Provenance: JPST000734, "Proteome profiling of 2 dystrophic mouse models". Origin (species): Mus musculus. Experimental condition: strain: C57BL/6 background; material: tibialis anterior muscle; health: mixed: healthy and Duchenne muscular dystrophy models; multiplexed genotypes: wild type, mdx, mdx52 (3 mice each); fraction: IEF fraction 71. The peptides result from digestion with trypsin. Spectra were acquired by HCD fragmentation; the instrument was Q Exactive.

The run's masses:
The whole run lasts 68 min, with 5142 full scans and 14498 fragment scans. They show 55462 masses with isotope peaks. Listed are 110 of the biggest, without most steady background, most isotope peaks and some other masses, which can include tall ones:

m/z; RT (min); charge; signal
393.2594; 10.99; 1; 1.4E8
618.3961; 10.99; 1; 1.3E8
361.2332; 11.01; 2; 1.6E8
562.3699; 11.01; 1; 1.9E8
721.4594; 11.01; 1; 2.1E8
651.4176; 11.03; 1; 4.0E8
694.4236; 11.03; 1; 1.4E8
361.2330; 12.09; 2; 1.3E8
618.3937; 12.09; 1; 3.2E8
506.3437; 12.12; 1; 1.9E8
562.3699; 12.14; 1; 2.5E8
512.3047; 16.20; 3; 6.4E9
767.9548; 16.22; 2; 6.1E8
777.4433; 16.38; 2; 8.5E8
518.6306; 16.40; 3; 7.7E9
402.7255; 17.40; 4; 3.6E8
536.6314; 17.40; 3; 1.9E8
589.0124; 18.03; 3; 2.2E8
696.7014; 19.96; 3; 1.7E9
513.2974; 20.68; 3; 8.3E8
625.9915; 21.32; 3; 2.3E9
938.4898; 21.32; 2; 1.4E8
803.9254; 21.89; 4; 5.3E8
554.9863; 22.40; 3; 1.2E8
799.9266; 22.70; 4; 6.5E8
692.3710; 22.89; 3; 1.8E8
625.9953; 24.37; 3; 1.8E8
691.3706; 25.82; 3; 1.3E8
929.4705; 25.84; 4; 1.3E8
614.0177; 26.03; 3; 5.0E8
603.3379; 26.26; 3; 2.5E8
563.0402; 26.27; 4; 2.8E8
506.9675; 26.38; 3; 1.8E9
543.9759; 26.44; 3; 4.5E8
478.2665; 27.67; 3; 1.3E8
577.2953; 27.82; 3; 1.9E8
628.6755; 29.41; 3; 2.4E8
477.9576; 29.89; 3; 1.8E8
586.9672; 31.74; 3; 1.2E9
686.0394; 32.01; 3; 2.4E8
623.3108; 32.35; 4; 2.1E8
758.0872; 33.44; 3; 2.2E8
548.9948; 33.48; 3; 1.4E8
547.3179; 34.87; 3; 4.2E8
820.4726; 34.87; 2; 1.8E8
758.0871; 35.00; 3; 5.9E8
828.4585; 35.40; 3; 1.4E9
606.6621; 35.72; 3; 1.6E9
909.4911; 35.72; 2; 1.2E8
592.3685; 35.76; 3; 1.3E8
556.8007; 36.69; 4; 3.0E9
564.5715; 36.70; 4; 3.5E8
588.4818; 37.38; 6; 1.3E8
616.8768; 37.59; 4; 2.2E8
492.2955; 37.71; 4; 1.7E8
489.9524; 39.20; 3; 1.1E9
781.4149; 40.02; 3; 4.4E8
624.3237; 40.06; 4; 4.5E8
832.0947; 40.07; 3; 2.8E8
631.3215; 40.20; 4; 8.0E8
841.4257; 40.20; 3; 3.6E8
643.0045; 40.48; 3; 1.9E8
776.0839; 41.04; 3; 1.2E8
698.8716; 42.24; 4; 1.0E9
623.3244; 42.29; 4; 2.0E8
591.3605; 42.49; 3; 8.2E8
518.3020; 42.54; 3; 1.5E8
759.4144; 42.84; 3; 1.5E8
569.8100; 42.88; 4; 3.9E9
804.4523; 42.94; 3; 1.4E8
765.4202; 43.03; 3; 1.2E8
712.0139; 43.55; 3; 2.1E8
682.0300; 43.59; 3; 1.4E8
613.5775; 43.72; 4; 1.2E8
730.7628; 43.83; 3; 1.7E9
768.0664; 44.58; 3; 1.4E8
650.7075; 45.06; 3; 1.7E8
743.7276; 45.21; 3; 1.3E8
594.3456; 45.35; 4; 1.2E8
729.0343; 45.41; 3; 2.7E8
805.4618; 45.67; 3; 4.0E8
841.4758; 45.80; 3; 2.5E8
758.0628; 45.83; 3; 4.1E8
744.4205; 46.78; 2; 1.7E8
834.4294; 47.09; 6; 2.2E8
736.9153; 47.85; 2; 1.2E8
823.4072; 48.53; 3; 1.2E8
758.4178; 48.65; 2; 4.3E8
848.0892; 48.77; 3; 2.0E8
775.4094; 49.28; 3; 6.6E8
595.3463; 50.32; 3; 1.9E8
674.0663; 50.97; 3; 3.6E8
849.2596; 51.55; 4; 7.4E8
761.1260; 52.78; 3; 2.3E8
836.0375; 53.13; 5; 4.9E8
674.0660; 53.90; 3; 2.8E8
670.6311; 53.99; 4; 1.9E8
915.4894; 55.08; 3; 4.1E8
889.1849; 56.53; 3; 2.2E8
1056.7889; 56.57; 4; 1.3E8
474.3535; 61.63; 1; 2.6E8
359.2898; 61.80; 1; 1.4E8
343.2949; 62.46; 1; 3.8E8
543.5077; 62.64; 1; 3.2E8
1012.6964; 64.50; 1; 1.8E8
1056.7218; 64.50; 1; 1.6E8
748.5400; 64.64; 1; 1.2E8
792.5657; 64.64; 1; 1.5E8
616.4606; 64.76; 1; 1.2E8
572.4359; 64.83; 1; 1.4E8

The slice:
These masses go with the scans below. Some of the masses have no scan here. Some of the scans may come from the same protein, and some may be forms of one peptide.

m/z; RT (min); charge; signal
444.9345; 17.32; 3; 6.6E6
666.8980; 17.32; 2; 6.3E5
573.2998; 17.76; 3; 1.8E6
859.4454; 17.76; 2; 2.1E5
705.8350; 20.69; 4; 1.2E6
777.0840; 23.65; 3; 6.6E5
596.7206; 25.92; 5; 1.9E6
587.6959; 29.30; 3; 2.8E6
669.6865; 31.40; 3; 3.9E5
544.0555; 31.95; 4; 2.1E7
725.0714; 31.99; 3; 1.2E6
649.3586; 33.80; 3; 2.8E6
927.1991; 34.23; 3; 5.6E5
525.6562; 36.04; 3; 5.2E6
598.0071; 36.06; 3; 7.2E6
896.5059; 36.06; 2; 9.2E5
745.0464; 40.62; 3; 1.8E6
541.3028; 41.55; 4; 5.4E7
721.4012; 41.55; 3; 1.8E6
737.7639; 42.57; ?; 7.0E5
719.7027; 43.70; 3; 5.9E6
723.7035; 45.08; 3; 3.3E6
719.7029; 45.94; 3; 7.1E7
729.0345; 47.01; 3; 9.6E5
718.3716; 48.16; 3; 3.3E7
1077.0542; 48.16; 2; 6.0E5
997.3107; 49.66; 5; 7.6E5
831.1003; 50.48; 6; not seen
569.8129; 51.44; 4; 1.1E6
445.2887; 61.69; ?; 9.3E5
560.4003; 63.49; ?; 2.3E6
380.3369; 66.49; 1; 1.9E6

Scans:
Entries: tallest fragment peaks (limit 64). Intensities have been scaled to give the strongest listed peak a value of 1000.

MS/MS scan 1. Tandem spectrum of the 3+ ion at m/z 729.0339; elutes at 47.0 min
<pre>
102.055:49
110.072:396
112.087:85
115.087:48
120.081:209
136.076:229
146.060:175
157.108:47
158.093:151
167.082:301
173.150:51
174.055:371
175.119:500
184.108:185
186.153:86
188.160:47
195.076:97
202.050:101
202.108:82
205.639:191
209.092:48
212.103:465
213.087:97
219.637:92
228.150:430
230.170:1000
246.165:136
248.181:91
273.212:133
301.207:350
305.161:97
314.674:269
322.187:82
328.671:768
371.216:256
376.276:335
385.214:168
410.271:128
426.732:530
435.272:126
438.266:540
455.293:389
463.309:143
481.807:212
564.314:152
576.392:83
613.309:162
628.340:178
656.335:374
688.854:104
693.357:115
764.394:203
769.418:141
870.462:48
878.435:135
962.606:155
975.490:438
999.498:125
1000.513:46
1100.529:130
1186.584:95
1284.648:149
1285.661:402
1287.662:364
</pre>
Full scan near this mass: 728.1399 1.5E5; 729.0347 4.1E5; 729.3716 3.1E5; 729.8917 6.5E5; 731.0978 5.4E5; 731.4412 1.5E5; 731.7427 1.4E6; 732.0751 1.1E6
Candidates:
1. (+229.16)-AHW(+31.99)LTEPNPNAEELFR: probable
Explained peaks: 102.06: imm. E; 110.07: imm. H; 112.09: imm. R-NH3; 120.08: imm. F; 157.11: y1-H2O; 158.09: y1-NH3; 175.12: y1; 184.11: internal PN-CO; 212.10: internal PN; 219.64: b2++; 230.17: tag ion; 273.21: a1; 301.21: b1; 305.16: y2-NH3; 322.19: y2; 328.67: b3++; 385.21: b4++; 410.27: a2; 426.73: b5-H2O++; 435.27: y3; 438.27: b2; 564.31: y4; 628.34: a3; 656.34: b3; 693.36: y5; 764.39: y6; 769.42: b4; 870.46: b5; 878.44: y7; 975.49: y8; 1186.58: y10

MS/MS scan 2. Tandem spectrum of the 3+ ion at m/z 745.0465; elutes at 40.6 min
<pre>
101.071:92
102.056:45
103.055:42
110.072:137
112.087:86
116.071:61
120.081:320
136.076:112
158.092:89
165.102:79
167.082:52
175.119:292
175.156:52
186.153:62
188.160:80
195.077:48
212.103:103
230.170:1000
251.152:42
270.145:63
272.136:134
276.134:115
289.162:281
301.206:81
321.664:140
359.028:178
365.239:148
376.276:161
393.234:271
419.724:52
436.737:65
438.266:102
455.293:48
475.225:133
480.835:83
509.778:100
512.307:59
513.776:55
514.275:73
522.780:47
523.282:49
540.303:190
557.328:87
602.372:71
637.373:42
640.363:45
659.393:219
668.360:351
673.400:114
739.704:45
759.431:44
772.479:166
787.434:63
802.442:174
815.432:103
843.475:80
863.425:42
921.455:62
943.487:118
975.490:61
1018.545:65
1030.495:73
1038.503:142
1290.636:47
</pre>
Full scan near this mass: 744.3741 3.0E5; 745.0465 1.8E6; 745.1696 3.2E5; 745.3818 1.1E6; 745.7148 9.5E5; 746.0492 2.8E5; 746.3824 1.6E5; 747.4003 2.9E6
Candidates:
1. (+229.16)-YFQFQE(+14.02)EGK(+229.16)EGENR: possible
2. (+229.16)-YFQFQEE(+14.02)GK(+229.16)EGENR: possible
These differ only in where the modification sits.
Explained peaks under the best match: 101.07: imm. Q; 102.06: imm. E; 112.09: imm. R-NH3; 120.08: imm. F; 136.08: imm. Y; 158.09: y1-NH3; 175.12: y1; 230.17: tag ion; 272.14: y2-NH3; 289.16: y2; 365.24: a1; 393.23: b1; 475.23: y4; 509.78: y7++; 512.31: a2; 540.30: b2; 640.36: a3; 668.36: b3; 787.43: a4; 815.43: b4; 943.49: b5; 1018.55: y7

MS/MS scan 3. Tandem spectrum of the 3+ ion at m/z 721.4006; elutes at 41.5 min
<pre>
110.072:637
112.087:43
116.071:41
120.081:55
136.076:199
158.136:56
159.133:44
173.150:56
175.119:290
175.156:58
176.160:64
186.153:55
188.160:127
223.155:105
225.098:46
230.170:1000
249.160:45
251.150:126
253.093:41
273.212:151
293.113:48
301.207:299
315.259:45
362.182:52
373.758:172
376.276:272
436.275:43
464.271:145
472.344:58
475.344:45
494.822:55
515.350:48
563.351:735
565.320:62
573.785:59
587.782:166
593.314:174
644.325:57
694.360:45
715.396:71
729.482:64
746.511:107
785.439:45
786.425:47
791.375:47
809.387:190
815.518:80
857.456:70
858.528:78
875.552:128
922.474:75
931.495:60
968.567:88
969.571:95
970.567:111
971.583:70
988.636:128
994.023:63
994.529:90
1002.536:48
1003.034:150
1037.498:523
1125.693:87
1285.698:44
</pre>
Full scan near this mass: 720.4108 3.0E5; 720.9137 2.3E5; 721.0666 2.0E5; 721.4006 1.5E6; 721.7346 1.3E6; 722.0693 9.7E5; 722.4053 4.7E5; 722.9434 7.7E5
Candidates:
1. (+229.16)-AYEESLDHLETLK(+229.16)R: confident
Explained peaks: 110.07: imm. H; 112.09: imm. R-NH3; 136.08: imm. Y; 175.12: y1; 223.16: internal HL-CO; 225.10: internal DH-CO; 230.17: tag ion; 251.15: internal HL; 253.09: internal DH; 273.21: a1; 293.11: internal YE; 301.21: b1; 373.76: y4++; 436.28: a2; 464.27: b2; 494.82: y6++; 515.35: y2-NH3; 563.35: y7++; 565.32: a3; 587.78: b8++; 593.31: b3; 644.33: b9++; 715.40: parent-H2O+++; 729.48: y4-NH3; 746.51: y4; 785.44: y11++; 791.38: b5-H2O; 809.39: b5; 858.53: y5-NH3; 875.55: y5; 922.47: b6; 931.50: y13++; 988.64: y6; 1037.50: b7; 1125.69: y7

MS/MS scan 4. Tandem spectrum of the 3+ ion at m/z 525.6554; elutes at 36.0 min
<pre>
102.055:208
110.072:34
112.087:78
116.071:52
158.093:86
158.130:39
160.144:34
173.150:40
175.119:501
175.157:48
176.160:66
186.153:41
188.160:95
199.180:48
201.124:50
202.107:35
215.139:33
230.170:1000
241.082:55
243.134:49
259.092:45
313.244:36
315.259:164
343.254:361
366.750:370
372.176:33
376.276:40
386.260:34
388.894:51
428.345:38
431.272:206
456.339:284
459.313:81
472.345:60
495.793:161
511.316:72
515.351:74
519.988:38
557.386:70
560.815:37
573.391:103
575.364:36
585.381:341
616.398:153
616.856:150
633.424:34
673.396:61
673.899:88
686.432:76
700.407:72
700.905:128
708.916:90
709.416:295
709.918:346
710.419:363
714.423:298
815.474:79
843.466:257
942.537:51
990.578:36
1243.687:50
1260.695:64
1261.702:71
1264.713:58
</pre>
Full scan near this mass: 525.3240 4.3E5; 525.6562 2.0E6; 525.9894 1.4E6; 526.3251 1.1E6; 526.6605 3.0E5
Candidates:
1. (+229.16)-LLEEEVTK(+229.16)R: confident
Explained peaks: 102.06: imm. E; 112.09: imm. R-NH3; 158.09: y1-NH3; 175.12: y1; 201.12: internal VT; 215.14: internal LE-CO; 230.17: tag ion; 241.08: internal EE-H2O; 243.13: internal LE; 259.09: internal EE; 315.26: a1; 343.25: b1; 366.75: y4++; 372.18: internal LEE; 428.35: a2; 431.27: y5++; 456.34: b2; 459.31: internal TK(+229.16); 495.79: y6++; 515.35: y2-NH3; 557.39: a3; 585.38: b3; 616.40: y3-NH3; 616.86: y8++; 633.42: y3; 686.43: a4; 714.42: b4; 815.47: a5; 843.47: b5; 942.54: b6; 990.58: y6

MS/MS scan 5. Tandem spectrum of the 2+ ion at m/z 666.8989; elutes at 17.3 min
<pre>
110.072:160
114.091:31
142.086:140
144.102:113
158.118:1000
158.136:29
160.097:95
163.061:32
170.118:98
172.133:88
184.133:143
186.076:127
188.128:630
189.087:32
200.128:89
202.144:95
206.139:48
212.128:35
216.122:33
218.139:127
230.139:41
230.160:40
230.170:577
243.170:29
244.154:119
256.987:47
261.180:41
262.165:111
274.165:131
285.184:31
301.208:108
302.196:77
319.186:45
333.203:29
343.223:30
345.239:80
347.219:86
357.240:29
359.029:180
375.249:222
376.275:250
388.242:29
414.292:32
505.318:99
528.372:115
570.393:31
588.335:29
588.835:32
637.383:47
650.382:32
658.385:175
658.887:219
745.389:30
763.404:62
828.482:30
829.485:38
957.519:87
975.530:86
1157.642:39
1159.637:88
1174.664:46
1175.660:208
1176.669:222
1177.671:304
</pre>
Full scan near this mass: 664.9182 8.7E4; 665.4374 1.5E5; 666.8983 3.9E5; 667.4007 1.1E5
Candidates:
1. (+229.16)-ALREEEK(+229.16): probable
Explained peaks: 230.17: tag ion; 301.21: b1; 376.28: y1; 414.29: b2; 505.32: y2; 570.39: b3; 658.39: parent-NH3++; 658.89: parent-NH3++ isotope; 745.39: y4-H2O; 763.40: y4; 828.48: b5; 957.52: b6

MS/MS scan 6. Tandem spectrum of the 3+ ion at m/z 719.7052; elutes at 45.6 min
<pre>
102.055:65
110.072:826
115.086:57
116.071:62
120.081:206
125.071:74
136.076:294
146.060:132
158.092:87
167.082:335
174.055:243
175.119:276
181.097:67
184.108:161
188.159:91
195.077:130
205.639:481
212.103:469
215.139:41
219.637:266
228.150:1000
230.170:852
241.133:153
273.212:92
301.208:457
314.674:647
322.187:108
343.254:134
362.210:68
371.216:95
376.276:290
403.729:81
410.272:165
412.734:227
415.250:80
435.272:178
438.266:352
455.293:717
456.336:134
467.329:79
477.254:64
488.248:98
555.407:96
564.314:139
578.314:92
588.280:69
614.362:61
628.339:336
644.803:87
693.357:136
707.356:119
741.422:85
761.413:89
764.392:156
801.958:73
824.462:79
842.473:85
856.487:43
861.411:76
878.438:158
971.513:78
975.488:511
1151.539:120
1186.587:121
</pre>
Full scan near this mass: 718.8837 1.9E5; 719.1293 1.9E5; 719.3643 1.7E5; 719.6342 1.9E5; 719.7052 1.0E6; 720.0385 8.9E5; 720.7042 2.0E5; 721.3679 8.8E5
Relative to scan 1, the neutral mass is about 27.99 Da lighter. Shared peaks include scan 1's y2, y3, y4, y5, y6, y7, y8 and y10. Shifted by that mass, divided by the ion's charge: that scan's b3 to 628.34, b3++ to 314.67, b4 to 741.42, b4++ to 371.22, b5 to 842.47.
Candidates:
1. (+229.16)-AHW(+3.99)LTEPNPNAEELFR: probable
Explained peaks: 102.06: imm. E; 110.07: imm. H; 120.08: imm. F; 158.09: y1-NH3; 175.12: y1; 184.11: internal PN-CO; 212.10: internal PN; 215.14: internal LT; 219.64: b2++; 230.17: tag ion; 273.21: a1; 301.21: b1; 314.67: b3++; 322.19: y2; 362.21: b4-H2O++; 371.22: b4++; 410.27: a2; 412.73: b5-H2O++; 435.27: y3; 438.27: b2; 477.25: b6-H2O++; 488.25: y8++; 564.31: y4; 628.34: b3; 693.36: y5; 741.42: b4; 764.39: y6; 824.46: b5-H2O; 842.47: b5; 861.41: y7-NH3; 878.44: y7; 971.51: b6; 975.49: y8; 1186.59: y10

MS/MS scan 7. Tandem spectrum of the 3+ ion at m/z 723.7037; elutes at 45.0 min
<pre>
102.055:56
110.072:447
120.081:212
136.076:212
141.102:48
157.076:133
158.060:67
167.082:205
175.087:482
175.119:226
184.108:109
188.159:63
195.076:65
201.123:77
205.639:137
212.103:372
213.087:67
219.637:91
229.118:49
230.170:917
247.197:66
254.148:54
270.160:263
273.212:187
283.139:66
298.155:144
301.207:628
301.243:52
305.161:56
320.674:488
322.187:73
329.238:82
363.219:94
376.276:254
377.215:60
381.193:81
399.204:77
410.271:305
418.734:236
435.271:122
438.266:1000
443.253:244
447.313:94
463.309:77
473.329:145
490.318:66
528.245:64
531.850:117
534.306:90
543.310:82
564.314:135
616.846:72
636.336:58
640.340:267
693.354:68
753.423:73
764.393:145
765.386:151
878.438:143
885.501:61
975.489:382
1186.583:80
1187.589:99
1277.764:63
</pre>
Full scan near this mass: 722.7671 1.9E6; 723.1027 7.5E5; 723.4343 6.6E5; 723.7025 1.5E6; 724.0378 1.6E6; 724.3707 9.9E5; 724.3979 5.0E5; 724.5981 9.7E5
Against scan 6, the neutral mass is about 12.00 Da heavier. The peaks in common include scan 6's y2, y3, y4, y5, y6, y7, y8 and y10. Shifted by that mass, divided by the ion's charge: scan 6's b3 to 640.34, b3++ to 320.67, b4 to 753.42, b4++ to 377.22.
Candidates:
1. (+229.16)-AHW(+15.99)LTEPNPNAEELFR: probable
Explained peaks: 102.06: imm. E; 110.07: imm. H; 120.08: imm. F; 175.12: y1; 184.11: internal PN-CO; 212.10: internal PN; 219.64: b2++; 230.17: tag ion; 273.21: a1; 283.14: internal PNA; 301.21: b1; 305.16: y2-NH3; 320.67: b3++; 322.19: y2; 377.22: b4++; 410.27: a2; 418.73: b5-H2O++; 435.27: y3; 438.27: b2; 564.31: y4; 640.34: b3; 693.35: y5; 753.42: b4; 764.39: y6; 765.39: y13++; 878.44: y7; 975.49: y8; 1186.58: y10; 1187.59: y10 isotope

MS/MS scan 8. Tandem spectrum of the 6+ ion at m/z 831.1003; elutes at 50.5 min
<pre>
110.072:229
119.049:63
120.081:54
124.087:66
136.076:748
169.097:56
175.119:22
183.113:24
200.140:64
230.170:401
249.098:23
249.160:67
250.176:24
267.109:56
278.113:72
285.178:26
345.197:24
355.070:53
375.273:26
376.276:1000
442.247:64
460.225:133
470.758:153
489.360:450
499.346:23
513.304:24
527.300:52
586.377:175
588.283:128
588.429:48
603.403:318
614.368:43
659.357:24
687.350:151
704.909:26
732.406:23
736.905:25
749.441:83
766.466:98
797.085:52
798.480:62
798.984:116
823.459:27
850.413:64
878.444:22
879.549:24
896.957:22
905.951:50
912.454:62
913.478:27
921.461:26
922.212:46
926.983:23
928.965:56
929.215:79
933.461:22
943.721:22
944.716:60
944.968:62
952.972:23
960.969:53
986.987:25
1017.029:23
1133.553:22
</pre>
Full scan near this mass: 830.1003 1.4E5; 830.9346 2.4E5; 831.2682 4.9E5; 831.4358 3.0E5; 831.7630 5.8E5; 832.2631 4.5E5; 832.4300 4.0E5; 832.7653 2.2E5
Candidates:
1. (+229.16)-DDQVYPM(+15.99)NPPK(+229.16)YDK(+229.16)IEDMAMMTHLHEPAVLYNLK(+229.16) selected as M+2: unlikely
2. (+229.16)-DDQVYPMNPPK(+229.16)YDK(+229.16)IEDM(+15.99)AMMTHLHEPAVLYNLK(+229.16) selected as M+2: unlikely
3. (+229.16)-DDQVYPMNPPK(+229.16)YDK(+229.16)IEDMAM(+15.99)MTHLHEPAVLYNLK(+229.16) selected as M+2: unlikely
4. (+229.16)-DDQVYPMNPPK(+229.16)YDK(+229.16)IEDMAMM(+15.99)THLHEPAVLYNLK(+229.16) selected as M+2: unlikely
These differ only in where the modification sits.
Explained peaks under the best match: 110.07: imm. H; 136.08: imm. Y; 169.10: internal PA; 230.17: tag ion; 249.10: internal HE-H2O; 267.11: internal HE; 278.11: internal YN; 345.20: b1; 376.28: y1; 460.23: b2; 489.36: y2; 586.38: y3-NH3; 588.28: b3; 603.40: y3; 659.36: a4; 687.35: b4; 749.44: y4-NH3; 766.47: y4; 850.41: b5; 879.55: y5

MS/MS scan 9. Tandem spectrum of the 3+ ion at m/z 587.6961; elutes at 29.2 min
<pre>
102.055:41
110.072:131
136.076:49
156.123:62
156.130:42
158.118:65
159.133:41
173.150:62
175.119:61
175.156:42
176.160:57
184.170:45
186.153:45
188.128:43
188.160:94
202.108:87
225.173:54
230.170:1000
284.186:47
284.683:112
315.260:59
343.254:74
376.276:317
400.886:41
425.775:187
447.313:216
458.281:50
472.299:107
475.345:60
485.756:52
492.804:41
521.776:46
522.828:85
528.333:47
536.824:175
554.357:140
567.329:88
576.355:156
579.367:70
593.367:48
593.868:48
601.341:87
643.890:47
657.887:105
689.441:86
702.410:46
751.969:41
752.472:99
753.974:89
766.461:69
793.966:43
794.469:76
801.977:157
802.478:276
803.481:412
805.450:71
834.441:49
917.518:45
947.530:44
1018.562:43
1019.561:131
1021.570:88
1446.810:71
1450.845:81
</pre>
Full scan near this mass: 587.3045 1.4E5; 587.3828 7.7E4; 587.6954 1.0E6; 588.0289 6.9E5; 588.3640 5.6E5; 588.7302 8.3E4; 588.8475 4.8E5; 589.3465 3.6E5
Candidates:
1. (+229.16)-K(+100.02)K(+229.16)QELEAK(+229.16): probable
Explained peaks: 102.06: imm. E; 230.17: tag ion; 376.28: y1; 447.31: y2; 458.28: b1; 472.30: b3++; 536.82: b4++; 576.36: y3; 593.37: b5++; 593.87: b5++ isotope; 643.89: y7-NH3++; 657.89: b6++; 689.44: y4

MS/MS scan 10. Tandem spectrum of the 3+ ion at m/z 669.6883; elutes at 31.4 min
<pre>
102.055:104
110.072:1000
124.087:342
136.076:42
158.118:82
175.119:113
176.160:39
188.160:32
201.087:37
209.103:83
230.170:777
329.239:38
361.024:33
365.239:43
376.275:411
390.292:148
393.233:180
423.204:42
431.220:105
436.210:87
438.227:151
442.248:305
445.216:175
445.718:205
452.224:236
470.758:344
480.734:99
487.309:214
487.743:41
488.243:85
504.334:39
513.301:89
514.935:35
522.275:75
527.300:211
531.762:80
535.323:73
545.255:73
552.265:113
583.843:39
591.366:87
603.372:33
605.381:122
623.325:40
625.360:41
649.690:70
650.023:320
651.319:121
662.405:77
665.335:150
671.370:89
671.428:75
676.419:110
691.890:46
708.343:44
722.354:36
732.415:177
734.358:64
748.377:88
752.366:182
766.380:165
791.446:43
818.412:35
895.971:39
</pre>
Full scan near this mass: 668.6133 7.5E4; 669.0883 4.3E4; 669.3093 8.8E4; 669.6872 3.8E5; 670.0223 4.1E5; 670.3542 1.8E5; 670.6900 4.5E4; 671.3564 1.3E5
Candidates:
1. (+229.16)-YEE(+14.02)THAELEASQK(+229.16): possible
2. (+229.16)-YEETHAE(+14.02)LEASQK(+229.16): unlikely
These differ only in where the modification sits.
Explained peaks under the best match: 102.06: imm. E; 110.07: imm. H; 136.08: imm. Y; 230.17: tag ion; 365.24: a1; 376.28: y1; 393.23: b1; 452.22: b5++; 487.31: y2-NH3; 487.74: b6++; 504.33: y2; 522.28: b2; 552.27: b7++; 591.37: y3; 662.41: y4; 665.34: b3; 748.38: b4-H2O; 752.37: b11++; 766.38: b4; 791.45: y5

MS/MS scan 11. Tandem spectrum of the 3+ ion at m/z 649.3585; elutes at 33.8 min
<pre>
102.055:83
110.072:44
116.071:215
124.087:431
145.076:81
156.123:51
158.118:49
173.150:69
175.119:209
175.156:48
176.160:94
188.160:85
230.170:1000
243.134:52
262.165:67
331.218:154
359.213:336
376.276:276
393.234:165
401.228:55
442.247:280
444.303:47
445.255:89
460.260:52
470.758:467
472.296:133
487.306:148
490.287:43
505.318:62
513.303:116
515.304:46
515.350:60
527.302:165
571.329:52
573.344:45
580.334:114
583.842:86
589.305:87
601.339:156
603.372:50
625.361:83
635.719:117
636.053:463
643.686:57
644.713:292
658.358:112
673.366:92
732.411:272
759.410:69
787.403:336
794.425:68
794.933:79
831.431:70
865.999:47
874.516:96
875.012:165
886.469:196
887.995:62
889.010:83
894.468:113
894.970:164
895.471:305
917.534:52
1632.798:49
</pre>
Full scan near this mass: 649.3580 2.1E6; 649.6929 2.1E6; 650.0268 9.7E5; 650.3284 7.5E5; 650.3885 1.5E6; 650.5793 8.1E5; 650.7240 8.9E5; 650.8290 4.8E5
Candidates:
1. (+229.16)-ELEGEVE(+14.02)NE(+14.02)QK(+229.16)R: probable
Explained peaks: 102.06: imm. E; 175.12: y1; 230.17: tag ion; 331.22: a1; 359.21: b1; 444.30: a2; 472.30: b2; 515.35: y2-NH3; 571.33: y7-H2O++; 573.34: a3; 580.33: y7++; 601.34: b3; 643.69: parent-NH3+++; 658.36: b4; 673.37: y9++; 759.41: a5; 787.40: b5; 794.43: y11++; 794.93: y11++ isotope; 886.47: b6; 917.53: y5

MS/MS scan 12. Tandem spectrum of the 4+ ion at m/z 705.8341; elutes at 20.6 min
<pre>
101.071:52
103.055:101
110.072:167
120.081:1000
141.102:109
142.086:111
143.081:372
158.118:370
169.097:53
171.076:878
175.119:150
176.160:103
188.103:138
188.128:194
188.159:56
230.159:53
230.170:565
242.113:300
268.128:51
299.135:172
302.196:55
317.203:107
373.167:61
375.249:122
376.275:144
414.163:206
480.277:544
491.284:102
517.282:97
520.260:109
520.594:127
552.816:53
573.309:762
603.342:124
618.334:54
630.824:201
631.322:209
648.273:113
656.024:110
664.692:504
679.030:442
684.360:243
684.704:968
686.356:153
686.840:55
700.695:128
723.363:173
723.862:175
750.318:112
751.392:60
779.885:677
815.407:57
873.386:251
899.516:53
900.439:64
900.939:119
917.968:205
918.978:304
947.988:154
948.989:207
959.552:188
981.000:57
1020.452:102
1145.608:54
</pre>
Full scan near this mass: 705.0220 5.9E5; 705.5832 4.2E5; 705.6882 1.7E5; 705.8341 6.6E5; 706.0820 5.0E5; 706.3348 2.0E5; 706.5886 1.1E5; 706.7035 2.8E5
Candidates: no reliable match

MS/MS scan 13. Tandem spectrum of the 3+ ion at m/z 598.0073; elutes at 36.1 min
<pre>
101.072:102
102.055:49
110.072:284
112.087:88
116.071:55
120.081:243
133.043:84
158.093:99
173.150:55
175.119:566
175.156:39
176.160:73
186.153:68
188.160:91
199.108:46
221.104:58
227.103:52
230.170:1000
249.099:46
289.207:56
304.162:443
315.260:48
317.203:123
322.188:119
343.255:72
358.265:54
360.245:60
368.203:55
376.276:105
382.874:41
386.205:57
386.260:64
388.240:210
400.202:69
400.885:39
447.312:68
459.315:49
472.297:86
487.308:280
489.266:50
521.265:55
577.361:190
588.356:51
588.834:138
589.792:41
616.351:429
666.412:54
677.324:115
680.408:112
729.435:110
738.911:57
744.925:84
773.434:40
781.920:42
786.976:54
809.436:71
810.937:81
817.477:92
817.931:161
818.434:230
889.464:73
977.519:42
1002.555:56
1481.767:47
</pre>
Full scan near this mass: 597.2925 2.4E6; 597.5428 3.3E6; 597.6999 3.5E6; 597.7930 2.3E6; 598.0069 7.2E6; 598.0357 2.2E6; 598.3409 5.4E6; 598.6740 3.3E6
Candidates:
1. (+229.16)-SAVELC(+57.02)LK(+229.16)EER: confident
Explained peaks: 102.06: imm. E; 112.09: imm. R-NH3; 133.04: imm. C(cam); 158.09: y1-NH3; 175.12: y1; 230.17: tag ion; 289.21: a1; 304.16: y2; 317.20: b1; 360.25: a2; 388.24: b2; 459.32: a3; 487.31: b3; 588.36: a4; 588.83: y7++; 616.35: b4; 680.41: b8++; 729.44: b5; 744.93: b9++; 773.43: y4-NH3; 889.46: b6; 1002.56: b7

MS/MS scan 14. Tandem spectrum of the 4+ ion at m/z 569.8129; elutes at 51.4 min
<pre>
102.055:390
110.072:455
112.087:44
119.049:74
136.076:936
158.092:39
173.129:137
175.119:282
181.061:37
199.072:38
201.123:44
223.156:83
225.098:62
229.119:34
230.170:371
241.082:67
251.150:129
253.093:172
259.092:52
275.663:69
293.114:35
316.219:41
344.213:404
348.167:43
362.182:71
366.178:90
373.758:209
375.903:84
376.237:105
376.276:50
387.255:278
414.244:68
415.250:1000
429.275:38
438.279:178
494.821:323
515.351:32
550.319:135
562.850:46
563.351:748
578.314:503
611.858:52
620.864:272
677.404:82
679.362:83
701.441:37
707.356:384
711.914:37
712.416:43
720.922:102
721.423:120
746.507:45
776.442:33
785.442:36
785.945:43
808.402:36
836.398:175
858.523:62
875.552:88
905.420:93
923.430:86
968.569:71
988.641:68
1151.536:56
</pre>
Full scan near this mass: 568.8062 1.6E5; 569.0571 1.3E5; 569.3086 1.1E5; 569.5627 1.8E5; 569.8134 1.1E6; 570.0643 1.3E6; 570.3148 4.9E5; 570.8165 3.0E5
Relative to scan 3, this peptide measures about 114.04 Da heavier. Recurring here: scan 3's y1, y4, y4++, y5, y6, y6++, y7++ and y11++. Moved by the same mass: scan 3's b1 to 415.25 (b2 here), b2 to 578.31 (b3 here), b3 to 707.36 (b4 here), b5 to 923.43 (b6 here), b7 to 1151.54 (b8 here).
Candidates:
1. (+229.16)-NAYEESLDHLETLK(+229.16)R: confident
Explained peaks: 102.06: imm. E; 110.07: imm. H; 112.09: imm. R-NH3; 136.08: imm. Y; 158.09: y1-NH3; 173.13: internal SL-CO; 175.12: y1; 201.12: internal SL; 223.16: internal HL-CO; 225.10: internal DH-CO; 229.12: internal LD; 230.17: tag ion; 241.08: internal EE-H2O; 251.15: internal HL; 253.09: internal DH; 259.09: internal EE; 293.11: internal YE; 316.22: a1; 344.21: b1; 366.18: internal LDH; 373.76: y4++; 375.90: y7+++; 376.24: y7+++ isotope; 387.26: a2; 414.24: y8+++; 415.25: b2; 429.28: y5-H2O++; 438.28: y5++; 494.82: y6++; 515.35: y2-NH3; 550.32: a3; 563.35: y7++; 578.31: b3; 611.86: y8-H2O++; 620.86: y8++; 677.40: y9++; 679.36: a4; 701.44: internal ETLK(+229.16); 707.36: b4; 711.91: y10-H2O++; 712.42: y10-H2O++ isotope; 720.92: y10++; 721.42: y10++ isotope; 746.51: y4; 776.44: y11-H2O++; 785.44: y11++; 785.95: y11++ isotope; 808.40: a5; 836.40: b5; 858.52: y5-NH3; 875.55: y5; 905.42: b6-H2O; 923.43: b6; 988.64: y6; 1151.54: b8

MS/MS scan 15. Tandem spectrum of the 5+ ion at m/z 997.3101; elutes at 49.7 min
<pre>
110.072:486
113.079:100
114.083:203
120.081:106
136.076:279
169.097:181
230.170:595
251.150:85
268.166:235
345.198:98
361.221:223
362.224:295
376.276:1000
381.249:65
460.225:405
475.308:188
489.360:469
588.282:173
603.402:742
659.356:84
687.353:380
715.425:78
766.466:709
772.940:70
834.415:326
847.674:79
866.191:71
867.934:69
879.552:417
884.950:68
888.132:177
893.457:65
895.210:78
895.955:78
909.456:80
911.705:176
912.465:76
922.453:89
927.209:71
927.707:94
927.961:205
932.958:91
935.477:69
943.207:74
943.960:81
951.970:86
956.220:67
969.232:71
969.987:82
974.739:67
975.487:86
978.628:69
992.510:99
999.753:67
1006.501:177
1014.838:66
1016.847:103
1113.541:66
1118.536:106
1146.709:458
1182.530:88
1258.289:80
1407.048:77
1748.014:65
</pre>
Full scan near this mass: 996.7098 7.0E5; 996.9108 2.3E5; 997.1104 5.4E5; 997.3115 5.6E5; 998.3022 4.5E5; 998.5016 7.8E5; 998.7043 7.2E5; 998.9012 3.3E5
Candidates:
1. (+229.16)-DDQVYPM(+15.99)N(+0.98)PPK(+229.16)YDK(+229.16)IEDMAMMTHLHEPAVLYNLK(+229.16) selected as M+2: unlikely
2. (+229.16)-DDQVYPM(+15.99)NPPK(+229.16)YDK(+229.16)IEDMAMMTHLHEPAVLYNLK(+229.16) selected as M+3: unlikely
3. (+229.16)-DDQVYPMNPPK(+229.16)YDK(+229.16)IEDM(+15.99)AMMTHLHEPAVLYNLK(+229.16) selected as M+3: unlikely
4. (+229.16)-DDQVYPMNPPK(+229.16)YDK(+229.16)IEDMAM(+15.99)MTHLHEPAVLYNLK(+229.16) selected as M+3: unlikely
Explained peaks under the best match: 110.07: imm. H; 136.08: imm. Y; 169.10: internal PA; 230.17: tag ion; 251.15: internal HL; 268.17: internal PAV; 345.20: b1; 376.28: y1; 381.25: internal PAVL; 460.23: b2; 489.36: y2; 588.28: b3; 603.40: y3; 659.36: a4; 687.35: b4; 766.47: y4; 879.55: y5; 978.63: y6; 1146.71: y8

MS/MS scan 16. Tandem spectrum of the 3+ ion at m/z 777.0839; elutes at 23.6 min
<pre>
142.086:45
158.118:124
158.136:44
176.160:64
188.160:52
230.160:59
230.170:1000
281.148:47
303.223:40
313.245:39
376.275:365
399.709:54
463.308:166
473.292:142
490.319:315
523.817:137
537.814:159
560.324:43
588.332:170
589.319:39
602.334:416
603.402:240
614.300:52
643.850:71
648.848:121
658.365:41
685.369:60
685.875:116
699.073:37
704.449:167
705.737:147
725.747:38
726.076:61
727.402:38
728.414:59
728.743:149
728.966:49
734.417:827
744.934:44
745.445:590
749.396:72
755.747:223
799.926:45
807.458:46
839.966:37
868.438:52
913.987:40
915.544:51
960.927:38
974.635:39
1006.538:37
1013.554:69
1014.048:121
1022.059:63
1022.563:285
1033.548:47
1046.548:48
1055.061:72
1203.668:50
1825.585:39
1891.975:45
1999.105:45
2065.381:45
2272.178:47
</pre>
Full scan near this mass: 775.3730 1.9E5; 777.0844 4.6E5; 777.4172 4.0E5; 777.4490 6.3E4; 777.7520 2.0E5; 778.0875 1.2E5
Candidates:
1. (+229.16)-TQEK(+229.16)EEM(+15.99)M(+15.99)QTLNK(+229.16): confident
Explained peaks: 230.17: tag ion; 303.22: a1; 376.28: y1; 473.29: b4++; 490.32: y2; 537.81: b5++; 560.32: a3; 602.33: b6++; 603.40: y3; 704.45: y4; 755.75: parent-CH4SO+++; 915.54: y6-CH4SO; 1203.67: b6

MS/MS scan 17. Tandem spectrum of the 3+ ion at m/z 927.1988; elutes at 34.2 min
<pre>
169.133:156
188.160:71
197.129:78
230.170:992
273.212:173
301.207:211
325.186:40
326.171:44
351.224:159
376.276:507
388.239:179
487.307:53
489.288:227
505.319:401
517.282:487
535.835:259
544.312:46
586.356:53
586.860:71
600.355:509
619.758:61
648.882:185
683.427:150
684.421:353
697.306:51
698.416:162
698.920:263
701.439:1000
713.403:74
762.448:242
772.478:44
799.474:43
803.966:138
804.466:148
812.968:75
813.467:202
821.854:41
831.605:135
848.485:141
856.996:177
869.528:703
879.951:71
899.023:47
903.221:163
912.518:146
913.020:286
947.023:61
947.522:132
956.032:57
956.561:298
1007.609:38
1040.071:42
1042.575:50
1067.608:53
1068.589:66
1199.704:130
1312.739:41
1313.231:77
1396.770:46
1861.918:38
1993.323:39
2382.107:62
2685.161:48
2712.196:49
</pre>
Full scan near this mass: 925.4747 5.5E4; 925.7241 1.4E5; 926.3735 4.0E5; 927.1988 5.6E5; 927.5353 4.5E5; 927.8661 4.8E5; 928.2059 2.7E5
Candidates:
1. (+229.16)-ASEPVK(+229.16)EPVQTAQSPAPVEK(+229.16): confident
Explained peaks: 169.13: internal PV-CO; 197.13: internal PV; 230.17: tag ion; 273.21: a1; 301.21: b1; 325.19: internal PVQ; 326.17: internal EPV; 351.22: y4++; 376.28: y1; 388.24: b2; 487.31: y2-H2O; 489.29: a3; 505.32: y2; 517.28: b3; 535.84: b6++; 600.36: b7++; 648.88: b8++; 683.43: y4-H2O; 698.42: b9++; 698.92: b9++ isotope; 701.44: y4; 713.40: b5; 762.45: b10++; 772.48: y5; 803.97: b11-H2O++; 804.47: b11-H2O++ isotope; 812.97: b11++; 848.49: b12++; 869.53: y6; 912.52: b13++; 913.02: b13++ isotope; 947.02: b14-H2O++; 947.52: b14-NH3++; 956.03: b14++; 956.56: y7; 1040.07: b16++; 1199.70: b7

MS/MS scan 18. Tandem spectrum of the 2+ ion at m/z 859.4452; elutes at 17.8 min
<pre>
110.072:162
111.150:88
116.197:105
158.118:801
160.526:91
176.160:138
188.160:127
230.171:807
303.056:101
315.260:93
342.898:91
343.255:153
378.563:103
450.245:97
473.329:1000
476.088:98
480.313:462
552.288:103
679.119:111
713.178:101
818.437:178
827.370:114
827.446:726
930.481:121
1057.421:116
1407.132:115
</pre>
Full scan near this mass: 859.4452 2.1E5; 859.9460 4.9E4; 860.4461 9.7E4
Candidates:
1. (+229.16)-LHSGEM(+15.99)ESEPK(+229.16): probable
Explained peaks: 110.07: imm. H; 230.17: tag ion; 315.26: a1; 343.26: b1; 473.33: y2; 480.31: b2; 818.44: y5; 827.45: parent-CH4SO++

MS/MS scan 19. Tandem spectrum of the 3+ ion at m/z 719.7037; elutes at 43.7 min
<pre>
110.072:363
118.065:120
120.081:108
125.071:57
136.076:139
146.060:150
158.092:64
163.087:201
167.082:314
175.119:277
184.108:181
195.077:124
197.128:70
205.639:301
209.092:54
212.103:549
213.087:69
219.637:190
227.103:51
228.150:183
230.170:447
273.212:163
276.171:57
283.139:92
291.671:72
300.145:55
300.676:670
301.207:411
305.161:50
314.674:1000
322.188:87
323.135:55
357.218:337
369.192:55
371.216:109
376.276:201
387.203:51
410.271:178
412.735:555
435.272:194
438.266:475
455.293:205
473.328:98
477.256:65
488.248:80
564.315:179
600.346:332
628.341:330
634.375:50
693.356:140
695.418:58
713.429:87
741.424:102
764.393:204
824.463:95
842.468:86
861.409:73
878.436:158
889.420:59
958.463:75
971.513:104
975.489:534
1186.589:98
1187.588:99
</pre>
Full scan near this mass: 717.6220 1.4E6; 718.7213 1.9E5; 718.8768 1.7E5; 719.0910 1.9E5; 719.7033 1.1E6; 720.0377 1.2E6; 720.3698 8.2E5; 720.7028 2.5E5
The same precursor as scan 6, but 2 min earlier. Shared peaks include scan 6's y3, y4, y5, y6, y7, y8, y8++ and y10.
Candidates:
1. (+229.16)-AHW(+3.99)LTEPNPNAEELFR: probable
Explained peaks: 110.07: imm. H; 120.08: imm. F; 158.09: y1-NH3; 175.12: y1; 184.11: internal PN-CO; 209.09: internal EP-H2O; 212.10: internal PN; 219.64: b2++; 227.10: internal EP; 230.17: tag ion; 273.21: a1; 283.14: internal PNA; 301.21: b1; 305.16: y2-NH3; 314.67: b3++; 322.19: y2; 371.22: b4++; 410.27: a2; 412.74: b5-H2O++; 435.27: y3; 438.27: b2; 477.26: b6-H2O++; 488.25: y8++; 564.32: y4; 600.35: a3; 628.34: b3; 693.36: y5; 713.43: a4; 741.42: b4; 764.39: y6; 824.46: b5-H2O; 842.47: b5; 861.41: y7-NH3; 878.44: y7; 958.46: y8-NH3; 971.51: b6; 975.49: y8; 1186.59: y10; 1187.59: y10 isotope

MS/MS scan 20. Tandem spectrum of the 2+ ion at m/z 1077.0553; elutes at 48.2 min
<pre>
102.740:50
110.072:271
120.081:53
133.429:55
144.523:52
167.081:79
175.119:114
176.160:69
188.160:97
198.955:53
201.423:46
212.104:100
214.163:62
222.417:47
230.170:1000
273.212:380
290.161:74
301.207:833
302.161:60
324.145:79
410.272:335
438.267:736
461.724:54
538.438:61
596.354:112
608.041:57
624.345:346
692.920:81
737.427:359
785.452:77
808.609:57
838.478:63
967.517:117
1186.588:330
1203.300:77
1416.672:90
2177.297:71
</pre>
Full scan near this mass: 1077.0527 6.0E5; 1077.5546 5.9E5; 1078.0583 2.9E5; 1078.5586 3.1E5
Compared with scan 19, the neutral mass is about 3.99 Da lighter. The peaks in common include that scan's b1, b2, y1 and y10. Moved by the same mass: scan 19's b3 to 624.35, b4 to 737.43, b5 to 838.48, b6 to 967.52.
Candidates:
1. (+229.16)-AHWLTEPNPNAEELFR: probable
Explained peaks: 110.07: imm. H; 120.08: imm. F; 175.12: y1; 212.10: internal PN; 230.17: tag ion; 273.21: a1; 301.21: b1; 324.15: internal HW; 410.27: a2; 438.27: b2; 596.35: a3; 624.35: b3; 737.43: b4; 838.48: b5; 967.52: b6; 1186.59: y10; 1416.67: y12

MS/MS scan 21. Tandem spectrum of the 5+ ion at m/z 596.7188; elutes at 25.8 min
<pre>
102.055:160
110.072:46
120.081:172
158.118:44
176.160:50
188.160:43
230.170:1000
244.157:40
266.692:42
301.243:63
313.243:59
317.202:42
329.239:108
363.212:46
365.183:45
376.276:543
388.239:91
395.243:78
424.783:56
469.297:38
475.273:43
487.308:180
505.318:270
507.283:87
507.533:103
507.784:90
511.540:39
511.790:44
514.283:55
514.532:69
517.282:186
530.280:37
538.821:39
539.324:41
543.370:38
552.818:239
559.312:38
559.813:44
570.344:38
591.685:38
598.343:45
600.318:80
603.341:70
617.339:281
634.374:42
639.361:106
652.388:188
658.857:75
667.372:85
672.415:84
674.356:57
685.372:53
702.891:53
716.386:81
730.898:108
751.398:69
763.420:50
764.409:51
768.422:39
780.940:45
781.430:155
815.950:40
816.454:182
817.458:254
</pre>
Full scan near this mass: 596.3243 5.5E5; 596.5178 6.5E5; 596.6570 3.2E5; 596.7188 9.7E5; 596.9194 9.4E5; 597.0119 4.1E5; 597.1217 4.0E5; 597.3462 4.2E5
Candidates:
1. (+229.16)-SAETEK(+229.16)EM(+15.99)ANM(+15.99)K(+229.16)EEFEK(+229.16): probable
Explained peaks: 102.06: imm. E; 120.08: imm. F; 230.17: tag ion; 244.16: y2-H2O++; 317.20: b1; 376.28: y1; 388.24: b2; 487.31: y2-H2O; 505.32: y2; 517.28: b3; 552.82: b6++; 600.32: b4-H2O; 617.34: b7++; 634.37: y6++; 652.39: y3; 763.42: y4-H2O; 764.41: y4-NH3; 781.43: y4

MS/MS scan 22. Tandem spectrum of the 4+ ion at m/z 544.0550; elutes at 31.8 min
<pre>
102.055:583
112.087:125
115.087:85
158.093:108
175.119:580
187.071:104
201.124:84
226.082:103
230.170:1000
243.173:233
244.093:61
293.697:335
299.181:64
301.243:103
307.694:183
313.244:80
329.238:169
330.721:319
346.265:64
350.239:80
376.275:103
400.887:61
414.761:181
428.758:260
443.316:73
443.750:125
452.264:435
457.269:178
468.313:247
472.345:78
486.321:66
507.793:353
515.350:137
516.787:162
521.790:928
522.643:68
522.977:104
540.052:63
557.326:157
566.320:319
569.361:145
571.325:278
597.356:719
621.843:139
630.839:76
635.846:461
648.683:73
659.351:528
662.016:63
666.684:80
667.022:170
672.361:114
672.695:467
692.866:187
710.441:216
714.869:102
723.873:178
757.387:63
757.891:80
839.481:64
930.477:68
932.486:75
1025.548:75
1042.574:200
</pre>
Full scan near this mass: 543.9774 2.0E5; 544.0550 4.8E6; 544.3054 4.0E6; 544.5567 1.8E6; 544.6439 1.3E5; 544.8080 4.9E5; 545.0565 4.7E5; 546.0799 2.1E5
Candidates:
1. (+229.16)-VRELEGEVENEQK(+229.16)R: confident
Explained peaks: 102.06: imm. E; 112.09: imm. R-NH3; 158.09: y1-NH3; 175.12: y1; 187.07: internal EG; 226.08: internal EN-H2O; 230.17: tag ion; 243.17: b2++; 244.09: internal EN; 299.18: b3-NH3++; 301.24: a1; 307.69: b3++; 329.24: b1; 330.72: y3++; 428.76: b5++; 443.75: y5-NH3++; 452.26: y5++; 457.27: b6++; 468.31: b2-NH3; 486.32: internal QK(+229.16); 515.35: y2-NH3; 516.79: y6++; 521.79: b7++; 566.32: y7++; 571.33: b8++; 597.36: b3-NH3; 630.84: y8++; 635.85: b9++; 659.35: y9++; 692.87: b10++; 710.44: b4-NH3; 714.87: y10-H2O++; 723.87: y10++; 757.39: b11++; 757.89: b11++ isotope; 839.48: b5-NH3; 1025.55: b7-NH3; 1042.57: b7

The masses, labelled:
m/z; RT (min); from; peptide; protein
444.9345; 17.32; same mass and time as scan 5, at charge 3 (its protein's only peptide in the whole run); (+229.16)-ALREEEK(+229.16); Ccdc134 (rests on one peptide)
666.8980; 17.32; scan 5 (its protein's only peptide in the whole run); (+229.16)-ALREEEK(+229.16); Ccdc134 (rests on one peptide)
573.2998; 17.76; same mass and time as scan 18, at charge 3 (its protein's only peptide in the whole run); (+229.16)-LHSGEM(+15.99)ESEPK(+229.16); Vcam1 (rests on one peptide)
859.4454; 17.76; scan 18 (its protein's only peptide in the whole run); (+229.16)-LHSGEM(+15.99)ESEPK(+229.16); Vcam1 (rests on one peptide)
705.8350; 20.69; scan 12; unlabelled; -
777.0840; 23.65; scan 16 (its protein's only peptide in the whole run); (+229.16)-TQEK(+229.16)EEM(+15.99)M(+15.99)QTLNK(+229.16); Daam1 (rests on one peptide)
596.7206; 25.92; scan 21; (+229.16)-SAETEK(+229.16)EM(+15.99)ANM(+15.99)K(+229.16)EEFEK(+229.16); Myh1
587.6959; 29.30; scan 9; (+229.16)-K(+100.02)K(+229.16)QELEAK(+229.16); Ryr1
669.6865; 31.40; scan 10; (+229.16)-YEE(+14.02)THAELEASQK(+229.16) (site uncertain); Myh1 (or a close relative)
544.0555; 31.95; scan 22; (+229.16)-VRELEGEVENEQK(+229.16)R; Myh1 (or a close relative)
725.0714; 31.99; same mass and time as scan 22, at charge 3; (+229.16)-VRELEGEVENEQK(+229.16)R; Myh1 (or a close relative)
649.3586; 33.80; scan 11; (+229.16)-ELEGEVE(+14.02)NE(+14.02)QK(+229.16)R; Myh1 (or a close relative)
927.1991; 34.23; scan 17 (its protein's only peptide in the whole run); (+229.16)-ASEPVK(+229.16)EPVQTAQSPAPVEK(+229.16); Scaf8 (rests on one peptide)
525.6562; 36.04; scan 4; (+229.16)-LLEEEVTK(+229.16)R; Golgb1
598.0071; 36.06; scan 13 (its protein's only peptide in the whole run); (+229.16)-SAVELC(+57.02)LK(+229.16)EER; Sec31b (rests on one peptide)
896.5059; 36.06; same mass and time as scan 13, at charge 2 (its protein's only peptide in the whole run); (+229.16)-SAVELC(+57.02)LK(+229.16)EER; Sec31b (rests on one peptide)
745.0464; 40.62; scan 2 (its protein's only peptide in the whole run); (+229.16)-YFQFQE(+14.02)EGK(+229.16)EGENR (site uncertain); Arpc2 (rests on one peptide)
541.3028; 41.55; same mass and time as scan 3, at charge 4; (+229.16)-AYEESLDHLETLK(+229.16)R; Myh1
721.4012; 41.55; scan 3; (+229.16)-AYEESLDHLETLK(+229.16)R; Myh1
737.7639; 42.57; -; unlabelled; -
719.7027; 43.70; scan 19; (+229.16)-AHW(+3.99)LTEPNPNAEELFR; Ryr1
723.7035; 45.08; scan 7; (+229.16)-AHW(+15.99)LTEPNPNAEELFR; Ryr1
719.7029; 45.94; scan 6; (+229.16)-AHW(+3.99)LTEPNPNAEELFR; Ryr1
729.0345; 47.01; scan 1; (+229.16)-AHW(+31.99)LTEPNPNAEELFR; Ryr1
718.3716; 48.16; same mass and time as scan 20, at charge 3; (+229.16)-AHWLTEPNPNAEELFR; Ryr1
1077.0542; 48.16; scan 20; (+229.16)-AHWLTEPNPNAEELFR; Ryr1
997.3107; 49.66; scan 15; (+229.16)-DDQVYPM(+15.99)N(+0.98)PPK(+229.16)YDK(+229.16)IEDMAMMTHLHEPAVLYNLK(+229.16) selected as M+2 (only a guess); Myh1, if the peptide is right
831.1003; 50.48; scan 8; (+229.16)-DDQVYPM(+15.99)NPPK(+229.16)YDK(+229.16)IEDMAMMTHLHEPAVLYNLK(+229.16) selected as M+2 (only a guess); Myh1, if the peptide is right
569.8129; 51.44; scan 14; (+229.16)-NAYEESLDHLETLK(+229.16)R; Myh1
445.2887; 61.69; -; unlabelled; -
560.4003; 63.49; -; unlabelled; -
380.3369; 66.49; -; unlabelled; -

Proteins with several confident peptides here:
- Scans 1, 6, 7, 9, 19 and 20: 2 peptides of Ryanodine receptor 1 (Ryr1, E9PZQ0). These scans cover residues 2891-2898 and 3422-3437 of its 5035 residues.
- Scans 3, 10, 11, 14, 21 and 22: 6 peptides of Myosin-1 (Myh1, Q5SX40). These scans cover residues 849-865, 1467-1479, 1493-1507 and 1826-1839 of its 1942 residues. 3 of the peptides could also come from a close relative. Scans 8 and 15 may belong here too.